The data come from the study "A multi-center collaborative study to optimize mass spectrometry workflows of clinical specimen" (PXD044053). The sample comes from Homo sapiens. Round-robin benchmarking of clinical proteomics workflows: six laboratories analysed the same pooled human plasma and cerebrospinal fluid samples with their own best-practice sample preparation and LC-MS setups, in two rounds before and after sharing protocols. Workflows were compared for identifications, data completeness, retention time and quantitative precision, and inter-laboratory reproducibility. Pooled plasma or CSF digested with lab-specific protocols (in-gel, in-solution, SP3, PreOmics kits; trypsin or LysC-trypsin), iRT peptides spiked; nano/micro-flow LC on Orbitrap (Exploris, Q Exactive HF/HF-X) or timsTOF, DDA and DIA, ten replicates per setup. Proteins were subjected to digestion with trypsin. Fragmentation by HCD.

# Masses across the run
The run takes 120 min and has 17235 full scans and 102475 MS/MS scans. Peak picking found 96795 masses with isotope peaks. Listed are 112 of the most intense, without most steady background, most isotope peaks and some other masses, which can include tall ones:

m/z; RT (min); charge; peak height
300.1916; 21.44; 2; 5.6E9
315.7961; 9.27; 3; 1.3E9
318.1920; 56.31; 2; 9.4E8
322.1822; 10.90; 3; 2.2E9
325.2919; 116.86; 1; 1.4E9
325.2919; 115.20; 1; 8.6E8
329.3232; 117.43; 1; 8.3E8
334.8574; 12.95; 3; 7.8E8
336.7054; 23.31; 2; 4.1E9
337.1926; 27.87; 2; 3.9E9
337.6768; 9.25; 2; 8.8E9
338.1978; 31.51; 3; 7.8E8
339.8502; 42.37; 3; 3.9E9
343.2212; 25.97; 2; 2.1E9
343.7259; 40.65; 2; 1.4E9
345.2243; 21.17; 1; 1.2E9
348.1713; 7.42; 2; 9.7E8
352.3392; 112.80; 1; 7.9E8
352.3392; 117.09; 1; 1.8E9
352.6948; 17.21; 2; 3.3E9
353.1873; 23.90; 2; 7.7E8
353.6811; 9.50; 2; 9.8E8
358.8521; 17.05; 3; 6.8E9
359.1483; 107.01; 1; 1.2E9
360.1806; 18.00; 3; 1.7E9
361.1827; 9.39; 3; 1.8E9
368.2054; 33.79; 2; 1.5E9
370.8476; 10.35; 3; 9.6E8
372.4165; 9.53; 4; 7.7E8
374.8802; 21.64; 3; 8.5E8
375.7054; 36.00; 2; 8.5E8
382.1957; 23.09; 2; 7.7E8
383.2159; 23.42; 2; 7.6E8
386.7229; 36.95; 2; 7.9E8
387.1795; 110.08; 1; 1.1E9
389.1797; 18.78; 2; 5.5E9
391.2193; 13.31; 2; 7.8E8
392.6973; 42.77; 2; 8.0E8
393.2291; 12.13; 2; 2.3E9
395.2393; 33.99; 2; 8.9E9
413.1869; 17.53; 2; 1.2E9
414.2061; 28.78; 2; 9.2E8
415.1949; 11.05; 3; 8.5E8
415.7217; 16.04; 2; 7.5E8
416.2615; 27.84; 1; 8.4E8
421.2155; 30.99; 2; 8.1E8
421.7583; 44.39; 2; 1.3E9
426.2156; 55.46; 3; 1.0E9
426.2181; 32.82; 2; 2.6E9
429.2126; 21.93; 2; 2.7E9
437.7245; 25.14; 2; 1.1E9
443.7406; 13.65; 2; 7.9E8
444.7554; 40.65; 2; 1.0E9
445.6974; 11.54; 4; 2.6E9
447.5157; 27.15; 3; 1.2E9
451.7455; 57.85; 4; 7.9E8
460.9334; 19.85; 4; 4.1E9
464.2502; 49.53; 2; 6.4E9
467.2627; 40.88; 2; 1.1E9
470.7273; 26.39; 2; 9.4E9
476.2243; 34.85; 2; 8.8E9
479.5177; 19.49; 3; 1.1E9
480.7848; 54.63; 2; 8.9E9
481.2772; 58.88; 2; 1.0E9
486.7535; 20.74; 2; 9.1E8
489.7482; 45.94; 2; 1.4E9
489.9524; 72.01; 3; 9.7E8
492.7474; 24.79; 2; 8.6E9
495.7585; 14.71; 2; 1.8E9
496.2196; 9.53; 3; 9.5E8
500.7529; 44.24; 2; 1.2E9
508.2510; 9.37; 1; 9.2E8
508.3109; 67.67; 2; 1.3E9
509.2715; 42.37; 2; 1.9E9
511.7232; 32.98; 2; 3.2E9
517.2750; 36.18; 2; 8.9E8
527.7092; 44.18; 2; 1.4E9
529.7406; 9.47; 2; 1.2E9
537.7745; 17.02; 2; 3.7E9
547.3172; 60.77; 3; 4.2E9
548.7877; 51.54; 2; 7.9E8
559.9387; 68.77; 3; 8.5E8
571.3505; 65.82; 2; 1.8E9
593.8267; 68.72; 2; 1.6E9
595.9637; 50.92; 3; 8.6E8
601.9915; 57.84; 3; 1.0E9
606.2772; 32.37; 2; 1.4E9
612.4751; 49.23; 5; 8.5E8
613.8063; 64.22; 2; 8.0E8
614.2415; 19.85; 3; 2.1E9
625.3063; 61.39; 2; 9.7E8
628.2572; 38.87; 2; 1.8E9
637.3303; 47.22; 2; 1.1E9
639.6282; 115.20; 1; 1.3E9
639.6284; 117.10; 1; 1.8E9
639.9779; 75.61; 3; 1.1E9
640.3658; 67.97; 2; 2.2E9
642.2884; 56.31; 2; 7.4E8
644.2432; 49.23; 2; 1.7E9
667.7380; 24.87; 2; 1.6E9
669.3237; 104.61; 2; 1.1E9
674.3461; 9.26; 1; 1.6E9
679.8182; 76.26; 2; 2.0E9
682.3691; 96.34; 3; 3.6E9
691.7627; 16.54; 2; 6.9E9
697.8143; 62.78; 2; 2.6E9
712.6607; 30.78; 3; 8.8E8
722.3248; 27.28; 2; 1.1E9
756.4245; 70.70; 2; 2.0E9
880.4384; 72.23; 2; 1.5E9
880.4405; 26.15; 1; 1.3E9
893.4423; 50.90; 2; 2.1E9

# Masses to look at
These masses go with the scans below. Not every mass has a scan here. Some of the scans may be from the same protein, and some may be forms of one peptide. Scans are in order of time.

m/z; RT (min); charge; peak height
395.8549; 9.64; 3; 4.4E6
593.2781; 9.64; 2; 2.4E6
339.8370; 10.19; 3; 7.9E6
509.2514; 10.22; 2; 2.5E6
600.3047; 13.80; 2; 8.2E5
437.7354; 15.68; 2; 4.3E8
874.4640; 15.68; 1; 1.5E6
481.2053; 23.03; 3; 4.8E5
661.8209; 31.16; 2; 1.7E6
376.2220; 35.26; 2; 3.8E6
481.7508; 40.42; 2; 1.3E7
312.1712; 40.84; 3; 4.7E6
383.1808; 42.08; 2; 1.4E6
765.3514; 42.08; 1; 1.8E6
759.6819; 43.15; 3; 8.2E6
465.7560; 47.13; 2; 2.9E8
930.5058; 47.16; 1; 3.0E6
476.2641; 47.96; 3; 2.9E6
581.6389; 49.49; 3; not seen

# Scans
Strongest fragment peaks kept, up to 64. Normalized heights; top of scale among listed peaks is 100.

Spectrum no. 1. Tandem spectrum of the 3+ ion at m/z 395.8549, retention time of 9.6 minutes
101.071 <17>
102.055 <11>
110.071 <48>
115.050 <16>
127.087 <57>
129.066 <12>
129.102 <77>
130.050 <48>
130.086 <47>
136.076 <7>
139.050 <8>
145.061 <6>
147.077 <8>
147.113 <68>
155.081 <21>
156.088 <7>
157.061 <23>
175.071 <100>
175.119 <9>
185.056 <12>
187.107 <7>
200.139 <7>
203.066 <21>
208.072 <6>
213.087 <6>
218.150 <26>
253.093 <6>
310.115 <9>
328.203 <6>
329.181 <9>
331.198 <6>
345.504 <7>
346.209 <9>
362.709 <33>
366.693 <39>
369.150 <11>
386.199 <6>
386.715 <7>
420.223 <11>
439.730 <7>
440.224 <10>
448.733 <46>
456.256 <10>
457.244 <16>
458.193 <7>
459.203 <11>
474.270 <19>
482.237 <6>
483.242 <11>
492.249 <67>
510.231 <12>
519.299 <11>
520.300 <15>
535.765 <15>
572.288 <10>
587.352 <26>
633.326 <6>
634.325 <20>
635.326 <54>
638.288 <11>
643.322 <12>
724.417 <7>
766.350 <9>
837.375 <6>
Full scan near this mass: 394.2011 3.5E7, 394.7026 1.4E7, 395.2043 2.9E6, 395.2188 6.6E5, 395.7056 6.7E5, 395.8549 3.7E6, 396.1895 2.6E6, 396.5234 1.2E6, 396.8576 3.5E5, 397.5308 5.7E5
Peptide candidates:
#1 DSSGDHIQQAK [0.99]
From: V-set and immunoglobulin domain-containing protein 4 (VSIG4, Q9Y279)
Peak annotations: y_1 = 147.113; y_2 = 218.150; y_3 = 346.209; y_4 = 474.270; y_5 = 587.352; y_6 = 724.417; y_6++ = 362.709; y_7++ = 420.223; y_8++ = 448.733; y_9++ = 492.249; y_10++ = 535.765; b_2 = 203.066; y_1-H2O = 129.102; y_1-NH3 = 130.086; y_2-H2O = 200.139; y_3-NH3 = 329.181; y_4-H2O = 456.256; y_4-NH3 = 457.244; y_8-H2O++ = 439.730; y_8-NH3++ = 440.224; y_9-H2O++ = 483.242; b_2-H2O = 185.056; a_2 = 175.071; internal SG = 145.061; internal DH = 253.093; internal GDH = 310.115; imm. Q = 101.071; imm. H = 110.071

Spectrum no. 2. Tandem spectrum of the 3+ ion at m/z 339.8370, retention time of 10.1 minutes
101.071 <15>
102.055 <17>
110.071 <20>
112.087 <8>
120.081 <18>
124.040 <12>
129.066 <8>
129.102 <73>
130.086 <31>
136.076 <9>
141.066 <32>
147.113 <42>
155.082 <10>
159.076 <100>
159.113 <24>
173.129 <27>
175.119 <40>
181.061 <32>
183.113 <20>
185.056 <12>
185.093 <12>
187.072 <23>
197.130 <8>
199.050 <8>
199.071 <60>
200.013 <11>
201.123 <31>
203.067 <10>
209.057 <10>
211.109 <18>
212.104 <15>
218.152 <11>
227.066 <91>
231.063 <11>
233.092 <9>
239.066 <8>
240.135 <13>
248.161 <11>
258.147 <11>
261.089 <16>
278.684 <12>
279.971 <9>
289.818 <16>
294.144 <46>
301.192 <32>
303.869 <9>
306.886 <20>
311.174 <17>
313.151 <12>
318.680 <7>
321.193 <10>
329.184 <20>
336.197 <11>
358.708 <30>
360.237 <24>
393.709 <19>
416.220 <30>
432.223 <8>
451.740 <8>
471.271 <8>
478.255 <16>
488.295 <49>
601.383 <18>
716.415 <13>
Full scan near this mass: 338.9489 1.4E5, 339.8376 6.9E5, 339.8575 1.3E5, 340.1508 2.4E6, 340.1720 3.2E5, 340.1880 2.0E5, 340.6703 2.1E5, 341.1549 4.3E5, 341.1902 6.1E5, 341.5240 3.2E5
Peptide candidates:
#1 DADDLQK[Carbamidomethyl]R [0.90]
From: Apolipoprotein E (APOE, P02649)
Peak annotations: y_1 = 175.119; y_2 = 360.237; y_3 = 488.295; y_4 = 601.383; y_4++ = 301.192; y_5 = 716.415; y_5++ = 358.708; y_6++ = 416.220; y_7++ = 451.740; b_2 = 187.072; y_3-NH3 = 471.271; a_2 = 159.076; imm. Q = 101.071; imm. R-NH3 = 112.087

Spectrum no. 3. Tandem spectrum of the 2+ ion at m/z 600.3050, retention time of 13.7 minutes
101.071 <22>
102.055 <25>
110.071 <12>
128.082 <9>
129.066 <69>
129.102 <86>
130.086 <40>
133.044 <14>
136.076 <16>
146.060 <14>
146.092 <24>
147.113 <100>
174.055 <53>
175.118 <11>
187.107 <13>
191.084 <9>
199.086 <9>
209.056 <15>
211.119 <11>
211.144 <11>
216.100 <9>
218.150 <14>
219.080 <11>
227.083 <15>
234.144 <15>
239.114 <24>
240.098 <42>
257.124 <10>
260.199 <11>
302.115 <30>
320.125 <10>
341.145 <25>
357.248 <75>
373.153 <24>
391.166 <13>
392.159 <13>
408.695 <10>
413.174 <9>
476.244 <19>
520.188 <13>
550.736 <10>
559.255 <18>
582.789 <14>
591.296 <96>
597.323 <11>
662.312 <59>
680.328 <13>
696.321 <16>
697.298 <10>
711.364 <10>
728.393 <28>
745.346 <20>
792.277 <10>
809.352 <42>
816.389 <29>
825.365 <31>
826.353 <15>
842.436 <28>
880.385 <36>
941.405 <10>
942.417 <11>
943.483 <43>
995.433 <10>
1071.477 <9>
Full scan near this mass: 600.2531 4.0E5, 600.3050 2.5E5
Peptide candidates:
#1 QQTNNQEPIK [0.99]
From: V-set and immunoglobulin domain-containing protein 4 (VSIG4, Q9Y279)
Peak annotations: y_1 = 147.113; y_2 = 260.199; y_3 = 357.248; y_6 = 728.393; y_7 = 842.436; y_8 = 943.483; b_2 = 257.124; y_1-H2O = 129.102; y_1-NH3 = 130.086; y_5-NH3 = 597.323; y_6-NH3 = 711.364; b_2-H2O = 239.114; b_2-NH3 = 240.098; b_3-NH3 = 341.145; a_1 = 101.071; precursor-H2O++ = 591.296; imm. E = 102.055

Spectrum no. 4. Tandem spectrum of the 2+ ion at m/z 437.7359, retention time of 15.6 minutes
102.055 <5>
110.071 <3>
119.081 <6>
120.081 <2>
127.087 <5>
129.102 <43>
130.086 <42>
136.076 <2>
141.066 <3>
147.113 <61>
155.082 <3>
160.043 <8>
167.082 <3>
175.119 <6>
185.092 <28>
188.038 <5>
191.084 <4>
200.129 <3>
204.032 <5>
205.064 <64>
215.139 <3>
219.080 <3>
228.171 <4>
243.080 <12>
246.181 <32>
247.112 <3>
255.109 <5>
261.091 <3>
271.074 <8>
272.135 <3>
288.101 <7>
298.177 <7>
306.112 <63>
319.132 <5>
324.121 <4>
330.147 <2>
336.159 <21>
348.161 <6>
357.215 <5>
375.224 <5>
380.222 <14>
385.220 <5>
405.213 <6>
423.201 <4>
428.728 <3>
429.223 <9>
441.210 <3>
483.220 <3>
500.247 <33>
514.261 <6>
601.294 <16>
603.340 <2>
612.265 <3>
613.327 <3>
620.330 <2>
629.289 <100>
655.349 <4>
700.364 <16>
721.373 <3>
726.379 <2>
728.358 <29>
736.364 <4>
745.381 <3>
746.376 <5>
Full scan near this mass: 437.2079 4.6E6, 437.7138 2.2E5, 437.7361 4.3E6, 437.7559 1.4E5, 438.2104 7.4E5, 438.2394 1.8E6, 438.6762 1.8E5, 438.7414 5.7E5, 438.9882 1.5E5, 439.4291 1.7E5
Peptide candidates:
#1 DRLDEVK [0.99]
From: Apolipoprotein E (APOE, P02649)
Peak annotations: y_1 = 147.113; y_2 = 246.181; y_3 = 375.224; y_5 = 603.340; y_6++ = 380.222; b_2 = 272.135; b_3 = 385.220; b_4 = 500.247; b_5 = 629.289; b_6 = 728.358; y_1-H2O = 129.102; y_1-NH3 = 130.086; y_2-H2O = 228.171; y_3-H2O = 357.215; b_2-NH3 = 255.109; b_4-NH3 = 483.220; b_5-NH3 = 612.265; a_5 = 601.294; a_6 = 700.364; precursor-H2O++ = 428.728; precursor-NH3++ = 429.223; internal RLDE = 514.261; imm. E = 102.055

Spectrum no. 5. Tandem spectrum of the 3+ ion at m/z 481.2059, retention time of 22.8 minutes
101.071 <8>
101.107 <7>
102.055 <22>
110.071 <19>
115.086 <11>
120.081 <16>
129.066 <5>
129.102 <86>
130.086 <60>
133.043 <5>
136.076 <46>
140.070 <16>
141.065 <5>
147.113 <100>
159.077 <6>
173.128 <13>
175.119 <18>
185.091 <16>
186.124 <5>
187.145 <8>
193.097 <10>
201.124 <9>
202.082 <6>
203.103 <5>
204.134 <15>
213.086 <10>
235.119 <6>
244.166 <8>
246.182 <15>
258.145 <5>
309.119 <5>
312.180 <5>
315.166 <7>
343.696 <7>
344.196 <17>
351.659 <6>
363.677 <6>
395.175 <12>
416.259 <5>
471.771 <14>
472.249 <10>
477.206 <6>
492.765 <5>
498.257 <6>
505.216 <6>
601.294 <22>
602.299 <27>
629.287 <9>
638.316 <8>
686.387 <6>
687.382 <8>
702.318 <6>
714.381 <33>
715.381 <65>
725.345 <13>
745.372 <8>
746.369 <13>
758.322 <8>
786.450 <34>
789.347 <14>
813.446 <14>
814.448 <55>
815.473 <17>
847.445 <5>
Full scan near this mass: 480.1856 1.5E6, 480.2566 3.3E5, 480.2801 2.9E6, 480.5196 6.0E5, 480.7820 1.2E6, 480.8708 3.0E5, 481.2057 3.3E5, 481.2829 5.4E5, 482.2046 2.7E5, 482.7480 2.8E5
Peptide candidates:
#1 ETNSGYSGM[Oxidation]WHR picked at isotope +1 [0.80]
From: Exostosin-like 2 (EXTL2, Q9UBQ6), if the peptide is right
Peak annotations: y_1 = 175.119; y_2 = 312.180; y_3 = 498.257; y_5 = 702.318; y_5++ = 351.659; y_6 = 789.347; y_6++ = 395.175; y_8++ = 505.216; y_5-CH4SO = 638.316; y_6-CH4SO = 725.345; b_2-H2O = 213.086; a_1 = 102.055; a_2 = 203.103; imm. H = 110.071; imm. Y = 136.076

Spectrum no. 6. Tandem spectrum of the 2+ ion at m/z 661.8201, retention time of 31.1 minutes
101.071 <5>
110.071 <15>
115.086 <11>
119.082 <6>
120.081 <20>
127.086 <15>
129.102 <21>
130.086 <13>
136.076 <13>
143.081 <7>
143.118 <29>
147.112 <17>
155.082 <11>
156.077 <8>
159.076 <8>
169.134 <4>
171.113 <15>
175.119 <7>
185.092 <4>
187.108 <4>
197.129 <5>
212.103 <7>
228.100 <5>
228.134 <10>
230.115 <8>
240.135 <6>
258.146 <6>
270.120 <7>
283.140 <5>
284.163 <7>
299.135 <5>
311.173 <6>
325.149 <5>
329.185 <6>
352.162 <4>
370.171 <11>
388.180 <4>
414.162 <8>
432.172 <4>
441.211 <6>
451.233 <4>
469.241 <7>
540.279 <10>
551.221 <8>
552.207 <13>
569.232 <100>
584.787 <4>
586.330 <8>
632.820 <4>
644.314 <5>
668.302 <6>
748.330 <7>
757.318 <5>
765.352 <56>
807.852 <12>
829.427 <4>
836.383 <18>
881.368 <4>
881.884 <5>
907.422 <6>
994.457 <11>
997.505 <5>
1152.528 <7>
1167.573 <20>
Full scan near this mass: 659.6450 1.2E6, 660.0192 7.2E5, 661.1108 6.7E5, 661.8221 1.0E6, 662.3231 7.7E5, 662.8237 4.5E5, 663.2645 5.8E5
Peptide candidates:
#1 AVGTSAAPVPSDNH [0.99]
From: Apolipoprotein E (APOE, P02649)
Peak annotations: y_1 = 156.077; y_2 = 270.120; y_5 = 569.232; y_6 = 668.302; y_7 = 765.352; y_8 = 836.383; y_9 = 907.422; y_10 = 994.457; y_12 = 1152.528; b_2 = 171.113; b_3 = 228.134; b_4 = 329.185; b_13 = 1167.573; y_5-H2O = 551.221; y_5-NH3 = 552.207; y_7-NH3 = 748.330; b_4-H2O = 311.173; b_6-H2O = 469.241; b_7-H2O = 540.279; a_2 = 143.118; internal AA-CO = 115.086; internal AA = 143.081; internal GT = 159.076; internal PV-CO = 169.134; internal PS = 185.092; internal PV = 197.129; internal SAA-H2O = 212.103; internal SAA = 230.115; internal AAP = 240.135; internal VGT = 258.146; internal PSDN = 414.162; imm. H = 110.071

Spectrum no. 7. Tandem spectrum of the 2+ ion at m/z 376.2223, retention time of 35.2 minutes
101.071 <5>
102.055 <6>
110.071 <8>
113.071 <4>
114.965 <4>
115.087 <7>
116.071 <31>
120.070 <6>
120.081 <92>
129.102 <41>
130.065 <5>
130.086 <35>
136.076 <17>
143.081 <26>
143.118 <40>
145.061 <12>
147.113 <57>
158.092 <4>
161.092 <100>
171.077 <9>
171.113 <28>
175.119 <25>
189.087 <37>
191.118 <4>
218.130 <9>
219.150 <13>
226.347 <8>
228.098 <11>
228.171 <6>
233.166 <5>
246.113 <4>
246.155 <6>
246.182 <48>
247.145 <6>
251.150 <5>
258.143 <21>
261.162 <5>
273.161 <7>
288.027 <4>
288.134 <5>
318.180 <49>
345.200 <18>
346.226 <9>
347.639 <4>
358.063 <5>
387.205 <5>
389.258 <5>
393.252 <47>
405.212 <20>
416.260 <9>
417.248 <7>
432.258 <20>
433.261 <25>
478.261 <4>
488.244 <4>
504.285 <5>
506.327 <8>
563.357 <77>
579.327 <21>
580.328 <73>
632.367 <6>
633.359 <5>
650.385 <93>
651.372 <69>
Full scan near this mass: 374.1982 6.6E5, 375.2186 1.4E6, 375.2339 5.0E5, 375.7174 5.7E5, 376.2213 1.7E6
Peptide candidates:
#1 TSGIFVK [0.99]
From: Exostosin-like 2 (EXTL2, Q9UBQ6)
Peak annotations: y_1 = 147.113; y_2 = 246.182; y_3 = 393.252; y_4 = 506.327; y_5 = 563.357; y_6 = 650.385; b_2 = 189.087; b_3 = 246.113; y_1-H2O = 129.102; y_1-NH3 = 130.086; y_2-H2O = 228.171; y_6-H2O = 632.367; y_6-NH3 = 633.359; b_2-H2O = 171.077; b_3-H2O = 228.098; b_5-H2O = 488.244; a_2 = 161.092; internal GI-CO = 143.118; internal SG = 145.061; internal GI = 171.113; internal FV-CO = 219.150; internal IF-CO = 233.166; internal FV = 247.145; internal SGI = 258.143; internal IF = 261.162; internal GIF = 318.180; internal SGIF = 405.212; internal GIFV = 417.248; imm. F = 120.081

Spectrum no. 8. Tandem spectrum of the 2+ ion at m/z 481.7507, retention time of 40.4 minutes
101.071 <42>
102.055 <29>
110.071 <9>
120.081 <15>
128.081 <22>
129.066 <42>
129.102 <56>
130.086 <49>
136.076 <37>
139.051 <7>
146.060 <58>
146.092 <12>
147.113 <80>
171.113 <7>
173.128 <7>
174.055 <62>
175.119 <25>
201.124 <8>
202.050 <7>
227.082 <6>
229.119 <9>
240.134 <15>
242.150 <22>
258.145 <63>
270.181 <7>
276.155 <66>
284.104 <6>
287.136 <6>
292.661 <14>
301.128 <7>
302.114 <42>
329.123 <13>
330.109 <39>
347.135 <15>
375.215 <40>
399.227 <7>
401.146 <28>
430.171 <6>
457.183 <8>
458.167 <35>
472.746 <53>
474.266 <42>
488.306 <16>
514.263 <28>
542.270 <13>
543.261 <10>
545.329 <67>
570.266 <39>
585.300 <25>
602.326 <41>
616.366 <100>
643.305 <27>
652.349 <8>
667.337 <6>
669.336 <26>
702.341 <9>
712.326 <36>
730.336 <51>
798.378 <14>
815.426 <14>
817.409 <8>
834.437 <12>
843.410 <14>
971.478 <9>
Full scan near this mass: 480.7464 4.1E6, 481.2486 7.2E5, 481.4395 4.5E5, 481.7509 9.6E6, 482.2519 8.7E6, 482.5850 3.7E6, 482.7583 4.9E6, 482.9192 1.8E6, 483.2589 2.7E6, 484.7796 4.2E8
Peptide candidates:
#1 QW[Dioxidation]AGLVEK [0.90]
From: Apolipoprotein E (APOE, P02649)
Peak annotations: y_1 = 147.113; y_2 = 276.155; y_4 = 488.306; y_5 = 545.329; y_6 = 616.366; y_7 = 834.437; b_2 = 347.135; y_1-H2O = 129.102; y_1-NH3 = 130.086; y_2-H2O = 258.145; y_7-NH3 = 817.409; b_2-H2O = 329.123; b_2-NH3 = 330.109; b_3-NH3 = 401.146; b_4-H2O = 457.183; b_4-NH3 = 458.167; b_5-H2O = 570.266; b_6-H2O = 669.336; b_7-H2O = 798.378; a_1 = 101.071; precursor-H2O++ = 472.746; internal AG = 129.066; internal GL = 171.113; internal VE-CO = 201.124; internal VE = 229.119; internal AGL = 242.150; internal GLV = 270.181; internal GLVE = 399.227; imm. E = 102.055

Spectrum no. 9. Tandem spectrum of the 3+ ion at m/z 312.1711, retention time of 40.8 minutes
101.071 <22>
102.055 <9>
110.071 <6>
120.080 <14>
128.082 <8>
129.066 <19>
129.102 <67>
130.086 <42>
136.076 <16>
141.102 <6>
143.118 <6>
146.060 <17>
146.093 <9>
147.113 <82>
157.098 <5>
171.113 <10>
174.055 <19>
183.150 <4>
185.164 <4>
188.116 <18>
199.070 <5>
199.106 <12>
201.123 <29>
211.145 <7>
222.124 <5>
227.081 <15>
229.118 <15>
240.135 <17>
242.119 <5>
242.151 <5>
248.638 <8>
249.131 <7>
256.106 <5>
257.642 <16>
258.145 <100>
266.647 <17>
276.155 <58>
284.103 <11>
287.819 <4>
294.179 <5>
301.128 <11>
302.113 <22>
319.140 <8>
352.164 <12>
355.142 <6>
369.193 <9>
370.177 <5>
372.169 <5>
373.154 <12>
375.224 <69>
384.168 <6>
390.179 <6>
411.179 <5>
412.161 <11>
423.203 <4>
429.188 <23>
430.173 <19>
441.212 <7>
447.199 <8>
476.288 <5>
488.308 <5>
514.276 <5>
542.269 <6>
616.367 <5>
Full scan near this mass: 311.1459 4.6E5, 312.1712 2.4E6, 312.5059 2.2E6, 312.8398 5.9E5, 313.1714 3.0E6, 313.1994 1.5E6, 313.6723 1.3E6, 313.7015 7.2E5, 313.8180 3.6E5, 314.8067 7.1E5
Compared with scan 8, the neutral mass is about 28.00 Da lighter. Shared peaks include that scan's y_1, y_2, y_4 and y_6. Shifted by that mass: scan 8's b_2 to 319.140.
Peptide candidates:
#1 QW[Trp->Kynurenin]AGLVEK [0.90]
From: Apolipoprotein E (APOE, P02649)
Peak annotations: y_1 = 147.113; y_2 = 276.155; y_3 = 375.224; y_3++ = 188.116; y_4 = 488.308; y_6 = 616.367; b_2 = 319.140; b_3 = 390.179; b_4 = 447.199; y_1-H2O = 129.102; y_1-NH3 = 130.086; y_2-H2O = 258.145; b_2-H2O = 301.128; b_2-NH3 = 302.113; b_3-H2O = 372.169; b_3-NH3 = 373.154; b_4-H2O = 429.188; b_4-NH3 = 430.173; b_5-H2O = 542.269; a_1 = 101.071; internal AG = 129.066; internal GL-CO = 143.118; internal GL = 171.113; internal VE-CO = 201.123; internal VE = 229.118; internal AGL = 242.151; imm. E = 102.055

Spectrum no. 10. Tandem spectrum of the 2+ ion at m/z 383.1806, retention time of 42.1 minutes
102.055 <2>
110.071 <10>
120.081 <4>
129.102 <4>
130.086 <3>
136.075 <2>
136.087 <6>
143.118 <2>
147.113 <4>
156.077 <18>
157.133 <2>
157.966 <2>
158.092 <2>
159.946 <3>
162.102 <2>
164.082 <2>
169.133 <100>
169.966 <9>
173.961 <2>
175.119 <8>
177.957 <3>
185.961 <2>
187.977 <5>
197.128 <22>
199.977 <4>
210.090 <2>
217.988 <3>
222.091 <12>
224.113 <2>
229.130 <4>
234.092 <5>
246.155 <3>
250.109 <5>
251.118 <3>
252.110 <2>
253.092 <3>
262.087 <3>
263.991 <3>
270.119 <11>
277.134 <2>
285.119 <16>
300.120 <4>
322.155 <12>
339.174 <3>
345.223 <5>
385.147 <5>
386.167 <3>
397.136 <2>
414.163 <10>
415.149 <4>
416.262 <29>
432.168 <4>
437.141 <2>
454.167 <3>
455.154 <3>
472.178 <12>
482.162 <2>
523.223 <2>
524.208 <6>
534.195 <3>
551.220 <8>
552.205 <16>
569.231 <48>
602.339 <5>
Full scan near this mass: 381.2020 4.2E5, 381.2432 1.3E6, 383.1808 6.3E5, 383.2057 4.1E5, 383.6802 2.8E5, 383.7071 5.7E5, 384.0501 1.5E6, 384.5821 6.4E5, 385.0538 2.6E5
Against scan 6, the neutral mass is about 557.28 Da lighter. Recurring here: that scan's y_1, y_2 and y_5.
Peptide candidates:
#1 PVPSDNH [0.99]
From: Apolipoprotein E (APOE, P02649)
Peak annotations: y_1 = 156.077; y_2 = 270.119; y_3 = 385.147; y_4 = 472.178; y_5 = 569.231; y_5++ = 285.119; b_2 = 197.128; y_2-H2O = 252.110; y_2-NH3 = 253.092; y_4-H2O = 454.167; y_4-NH3 = 455.154; y_5-H2O = 551.220; y_5-NH3 = 552.205; a_2 = 169.133; internal PSD = 300.120; internal PSDN = 414.163; imm. H = 110.071

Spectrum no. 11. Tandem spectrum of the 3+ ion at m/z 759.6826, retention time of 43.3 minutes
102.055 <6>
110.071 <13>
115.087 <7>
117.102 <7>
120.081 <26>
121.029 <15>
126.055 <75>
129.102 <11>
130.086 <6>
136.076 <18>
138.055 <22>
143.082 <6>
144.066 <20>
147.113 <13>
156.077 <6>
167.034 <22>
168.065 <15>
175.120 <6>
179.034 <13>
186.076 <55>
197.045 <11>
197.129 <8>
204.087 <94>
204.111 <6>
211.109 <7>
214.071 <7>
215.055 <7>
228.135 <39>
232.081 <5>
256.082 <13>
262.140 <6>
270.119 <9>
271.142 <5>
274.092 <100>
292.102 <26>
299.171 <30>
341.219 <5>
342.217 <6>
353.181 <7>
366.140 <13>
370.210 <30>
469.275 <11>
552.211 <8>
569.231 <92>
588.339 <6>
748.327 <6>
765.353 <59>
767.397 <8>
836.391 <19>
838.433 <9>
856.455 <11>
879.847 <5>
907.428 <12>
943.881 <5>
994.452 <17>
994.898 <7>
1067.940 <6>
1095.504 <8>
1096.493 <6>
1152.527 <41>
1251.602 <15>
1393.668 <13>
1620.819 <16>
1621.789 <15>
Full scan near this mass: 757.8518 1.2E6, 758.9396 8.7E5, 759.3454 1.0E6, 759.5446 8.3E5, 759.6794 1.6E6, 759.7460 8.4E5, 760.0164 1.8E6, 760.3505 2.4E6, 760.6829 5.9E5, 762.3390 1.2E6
Peptide candidates:
#1 VQAAVGTSAAPVPSDNH and O-linked sugar of composition HexNAc1Hex1NeuAc1 (+656.228 Da), position not fixed by the fragments [0.90]
From: Apolipoprotein E (APOE, P02649)
Peak annotations: y_1 = 156.077; y_2 = 270.119; y_5 = 569.231; y_7 = 765.353; y_8 = 836.391; y_9 = 907.428; y_10 = 994.452; y_11 = 1095.504; y_12 = 1152.527; y_13 = 1251.602; y_15 = 1393.668; b_2 = 228.135; b_3 = 299.171; b_4 = 370.210; b_5 = 469.275; b_10 = 856.455; y_5-NH3 = 552.211; y_7-NH3 = 748.327; b_2-NH3 = 211.109; b_4-NH3 = 353.181; b_9-H2O = 767.397; b_10-H2O = 838.433; HexNAc fragment = 138.055; HexNAc fragment = 144.066; HexNAc-2H2O = 168.065; HexNAc-H2O = 186.076; HexNAc = 204.087; NeuAc-H2O = 274.092; NeuAc = 292.102; HexHexNAc = 366.140; Y0 = 1620.819; internal AA-CO = 115.087; internal AA = 143.082; internal PV = 197.129; internal QAA = 271.142; imm. H = 110.071

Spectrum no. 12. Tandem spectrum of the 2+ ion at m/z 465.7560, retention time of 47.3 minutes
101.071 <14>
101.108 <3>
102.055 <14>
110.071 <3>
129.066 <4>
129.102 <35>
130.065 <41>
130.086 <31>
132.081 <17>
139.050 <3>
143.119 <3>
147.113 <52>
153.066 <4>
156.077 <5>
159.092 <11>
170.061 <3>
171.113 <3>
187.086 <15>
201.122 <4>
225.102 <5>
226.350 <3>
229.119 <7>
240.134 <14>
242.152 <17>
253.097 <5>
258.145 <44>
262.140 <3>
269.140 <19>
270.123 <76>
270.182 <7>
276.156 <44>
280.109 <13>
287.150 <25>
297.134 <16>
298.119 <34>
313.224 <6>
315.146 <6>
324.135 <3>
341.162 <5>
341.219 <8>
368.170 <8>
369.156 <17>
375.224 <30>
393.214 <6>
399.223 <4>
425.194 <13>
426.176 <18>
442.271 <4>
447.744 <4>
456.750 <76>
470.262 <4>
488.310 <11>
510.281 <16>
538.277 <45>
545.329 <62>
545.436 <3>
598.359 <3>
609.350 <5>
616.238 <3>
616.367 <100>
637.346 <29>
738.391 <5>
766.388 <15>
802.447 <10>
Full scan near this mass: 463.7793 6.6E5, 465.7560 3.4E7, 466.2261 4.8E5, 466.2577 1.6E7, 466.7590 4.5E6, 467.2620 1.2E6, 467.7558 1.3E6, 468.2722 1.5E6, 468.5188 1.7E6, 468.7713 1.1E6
Compared with scan 9, this peptide measures about 3.99 Da lighter. Recurring here: scan 9's y_1, y_2, y_3, y_4 and y_6. Shifted by that mass: scan 9's b_2 to 315.146.
Peptide candidates:
#1 QWAGLVEK [0.99]
From: Apolipoprotein E (APOE, P02649)
Peak annotations: y_1 = 147.113; y_2 = 276.156; y_3 = 375.224; y_4 = 488.310; y_5 = 545.329; y_6 = 616.367; y_7 = 802.447; b_2 = 315.146; y_1-H2O = 129.102; y_1-NH3 = 130.086; y_2-H2O = 258.145; y_6-H2O = 598.359; y_7-NH3++ = 393.214; b_2-H2O = 297.134; b_2-NH3 = 298.119; b_3-H2O = 368.170; b_3-NH3 = 369.156; b_4-H2O = 425.194; b_4-NH3 = 426.176; b_5-H2O = 538.277; b_6-H2O = 637.346; b_7-H2O = 766.388; a_1 = 101.071; a_2 = 287.150; precursor-H2O++ = 456.750; internal AG = 129.066; internal GL-CO = 143.119; internal GL = 171.113; internal VE-CO = 201.122; internal VE = 229.119; internal AGL = 242.152; internal GLV = 270.182; internal AGLV = 341.219; internal GLVE = 399.223; imm. K = 101.108; imm. E = 102.055; imm. W = 159.092

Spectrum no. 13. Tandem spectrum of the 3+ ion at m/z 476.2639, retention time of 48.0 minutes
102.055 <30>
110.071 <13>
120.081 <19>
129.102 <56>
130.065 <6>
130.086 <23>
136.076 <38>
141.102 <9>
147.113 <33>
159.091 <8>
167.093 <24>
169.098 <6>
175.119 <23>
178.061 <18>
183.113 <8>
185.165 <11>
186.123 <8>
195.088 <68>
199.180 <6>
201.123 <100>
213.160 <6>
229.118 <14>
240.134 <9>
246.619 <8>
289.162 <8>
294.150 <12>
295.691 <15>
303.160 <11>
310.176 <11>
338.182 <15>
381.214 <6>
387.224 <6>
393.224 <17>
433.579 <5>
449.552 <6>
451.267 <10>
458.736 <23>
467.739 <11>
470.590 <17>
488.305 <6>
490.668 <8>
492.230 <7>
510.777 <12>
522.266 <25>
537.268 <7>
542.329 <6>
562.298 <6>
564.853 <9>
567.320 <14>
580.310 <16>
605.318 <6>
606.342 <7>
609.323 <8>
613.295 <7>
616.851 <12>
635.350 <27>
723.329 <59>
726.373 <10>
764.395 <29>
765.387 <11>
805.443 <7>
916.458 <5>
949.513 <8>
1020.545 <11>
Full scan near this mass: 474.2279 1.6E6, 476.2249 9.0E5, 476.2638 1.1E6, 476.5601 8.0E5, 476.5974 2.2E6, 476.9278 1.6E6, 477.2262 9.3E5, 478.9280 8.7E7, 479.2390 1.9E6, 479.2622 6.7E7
Peptide candidates:
#1 GHVLAK[Carbamidomethyl]ELEAFR [0.90]
From: Insulin-like growth factor 2 (IGF2, P01344)
Peak annotations: y_1 = 175.119; y_3 = 393.224; y_4 = 522.266; y_5 = 635.350; y_6 = 764.395; y_7 = 949.513; y_8 = 1020.545; y_8++ = 510.777; y_9++ = 567.320; y_10++ = 616.851; b_2 = 195.088; a_2 = 167.093; precursor-NH3+++ = 470.590; imm. E = 102.055; imm. H = 110.071; imm. F = 120.081

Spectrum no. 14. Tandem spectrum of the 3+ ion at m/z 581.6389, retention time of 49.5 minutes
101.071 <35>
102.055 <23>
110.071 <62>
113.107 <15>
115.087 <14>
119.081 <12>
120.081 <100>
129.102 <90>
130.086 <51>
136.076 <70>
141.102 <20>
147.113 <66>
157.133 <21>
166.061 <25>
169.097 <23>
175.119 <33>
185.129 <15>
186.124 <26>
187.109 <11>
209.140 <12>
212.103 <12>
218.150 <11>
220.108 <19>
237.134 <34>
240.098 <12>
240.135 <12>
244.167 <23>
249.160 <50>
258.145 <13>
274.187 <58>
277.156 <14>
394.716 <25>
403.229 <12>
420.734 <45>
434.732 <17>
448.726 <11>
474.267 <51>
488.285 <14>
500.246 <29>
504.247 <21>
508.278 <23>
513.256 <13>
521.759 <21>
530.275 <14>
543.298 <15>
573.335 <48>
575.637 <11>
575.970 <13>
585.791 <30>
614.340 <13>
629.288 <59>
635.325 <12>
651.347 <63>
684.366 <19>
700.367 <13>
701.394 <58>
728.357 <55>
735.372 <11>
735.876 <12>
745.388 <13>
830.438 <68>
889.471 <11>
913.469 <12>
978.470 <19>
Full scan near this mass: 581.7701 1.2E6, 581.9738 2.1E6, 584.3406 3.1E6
Compared with scan 4, this peptide measures about 868.44 Da heavier. Shared peaks include scan 4's b_4, b_5 and b_6.
Peptide candidates:
#1 DRLDEVK[Carbamidomethyl]EQVAEVR [0.90]
From: Apolipoprotein E (APOE, P02649)
Peak annotations: y_1 = 175.119; y_2 = 274.187; y_3 = 403.229; y_4 = 474.267; y_5 = 573.335; y_6 = 701.394; y_7 = 830.438; y_8++ = 508.278; y_13+++ = 543.298; b_4 = 500.246; b_5 = 629.288; b_6 = 728.357; b_7 = 913.469; b_8++ = 521.759; b_9++ = 585.791; b_10++ = 635.325; b_12++ = 735.372; y_6-NH3 = 684.366; b_7-NH3++ = 448.726; a_6 = 700.367; precursor-H2O+++ = 575.637; imm. Q = 101.071; imm. E = 102.055; precursor-H2O+++ iso1 = 575.970; b_12++ iso1 = 735.876

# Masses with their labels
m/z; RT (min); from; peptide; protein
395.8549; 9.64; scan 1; DSSGDHIQQAK; VSIG4
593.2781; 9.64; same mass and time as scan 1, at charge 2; DSSGDHIQQAK; VSIG4
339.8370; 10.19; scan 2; DADDLQK[Carbamidomethyl]R; APOE
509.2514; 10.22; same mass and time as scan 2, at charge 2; DADDLQK[Carbamidomethyl]R; APOE
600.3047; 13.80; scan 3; QQTNNQEPIK; VSIG4
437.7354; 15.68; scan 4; DRLDEVK; APOE
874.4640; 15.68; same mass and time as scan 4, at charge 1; DRLDEVK; APOE
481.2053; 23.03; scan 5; ETNSGYSGM[Oxidation]WHR picked at isotope +1 (uncertain); EXTL2, if the peptide is right
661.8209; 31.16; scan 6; AVGTSAAPVPSDNH; APOE
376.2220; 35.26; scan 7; TSGIFVK; EXTL2
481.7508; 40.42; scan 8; QW[Dioxidation]AGLVEK; APOE
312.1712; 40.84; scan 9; QW[Trp->Kynurenin]AGLVEK; APOE
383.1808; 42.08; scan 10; PVPSDNH; APOE
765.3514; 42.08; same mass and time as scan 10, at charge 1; PVPSDNH; APOE
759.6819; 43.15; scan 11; VQAAVGTSAAPVPSDNH plus O-linked sugar of composition HexNAc1Hex1NeuAc1 (+656.228 Da), site not determined; APOE
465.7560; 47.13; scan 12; QWAGLVEK; APOE
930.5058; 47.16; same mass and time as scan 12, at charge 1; QWAGLVEK; APOE
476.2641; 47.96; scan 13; GHVLAK[Carbamidomethyl]ELEAFR; IGF2
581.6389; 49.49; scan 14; DRLDEVK[Carbamidomethyl]EQVAEVR; APOE

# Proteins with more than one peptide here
- Scans 1 and 3: 2 peptides of V-set and immunoglobulin domain-containing protein 4 (VSIG4, Q9Y279). These scans cover residues 71-81 and 180-189 of its 399 residues.
- Scans 2, 4, 6, 8, 9, 10, 11, 12 and 14: 7 peptides of Apolipoprotein E (APOE, P02649). These scans cover residues 169-176, 245-258 and 293-317 of its 317 residues.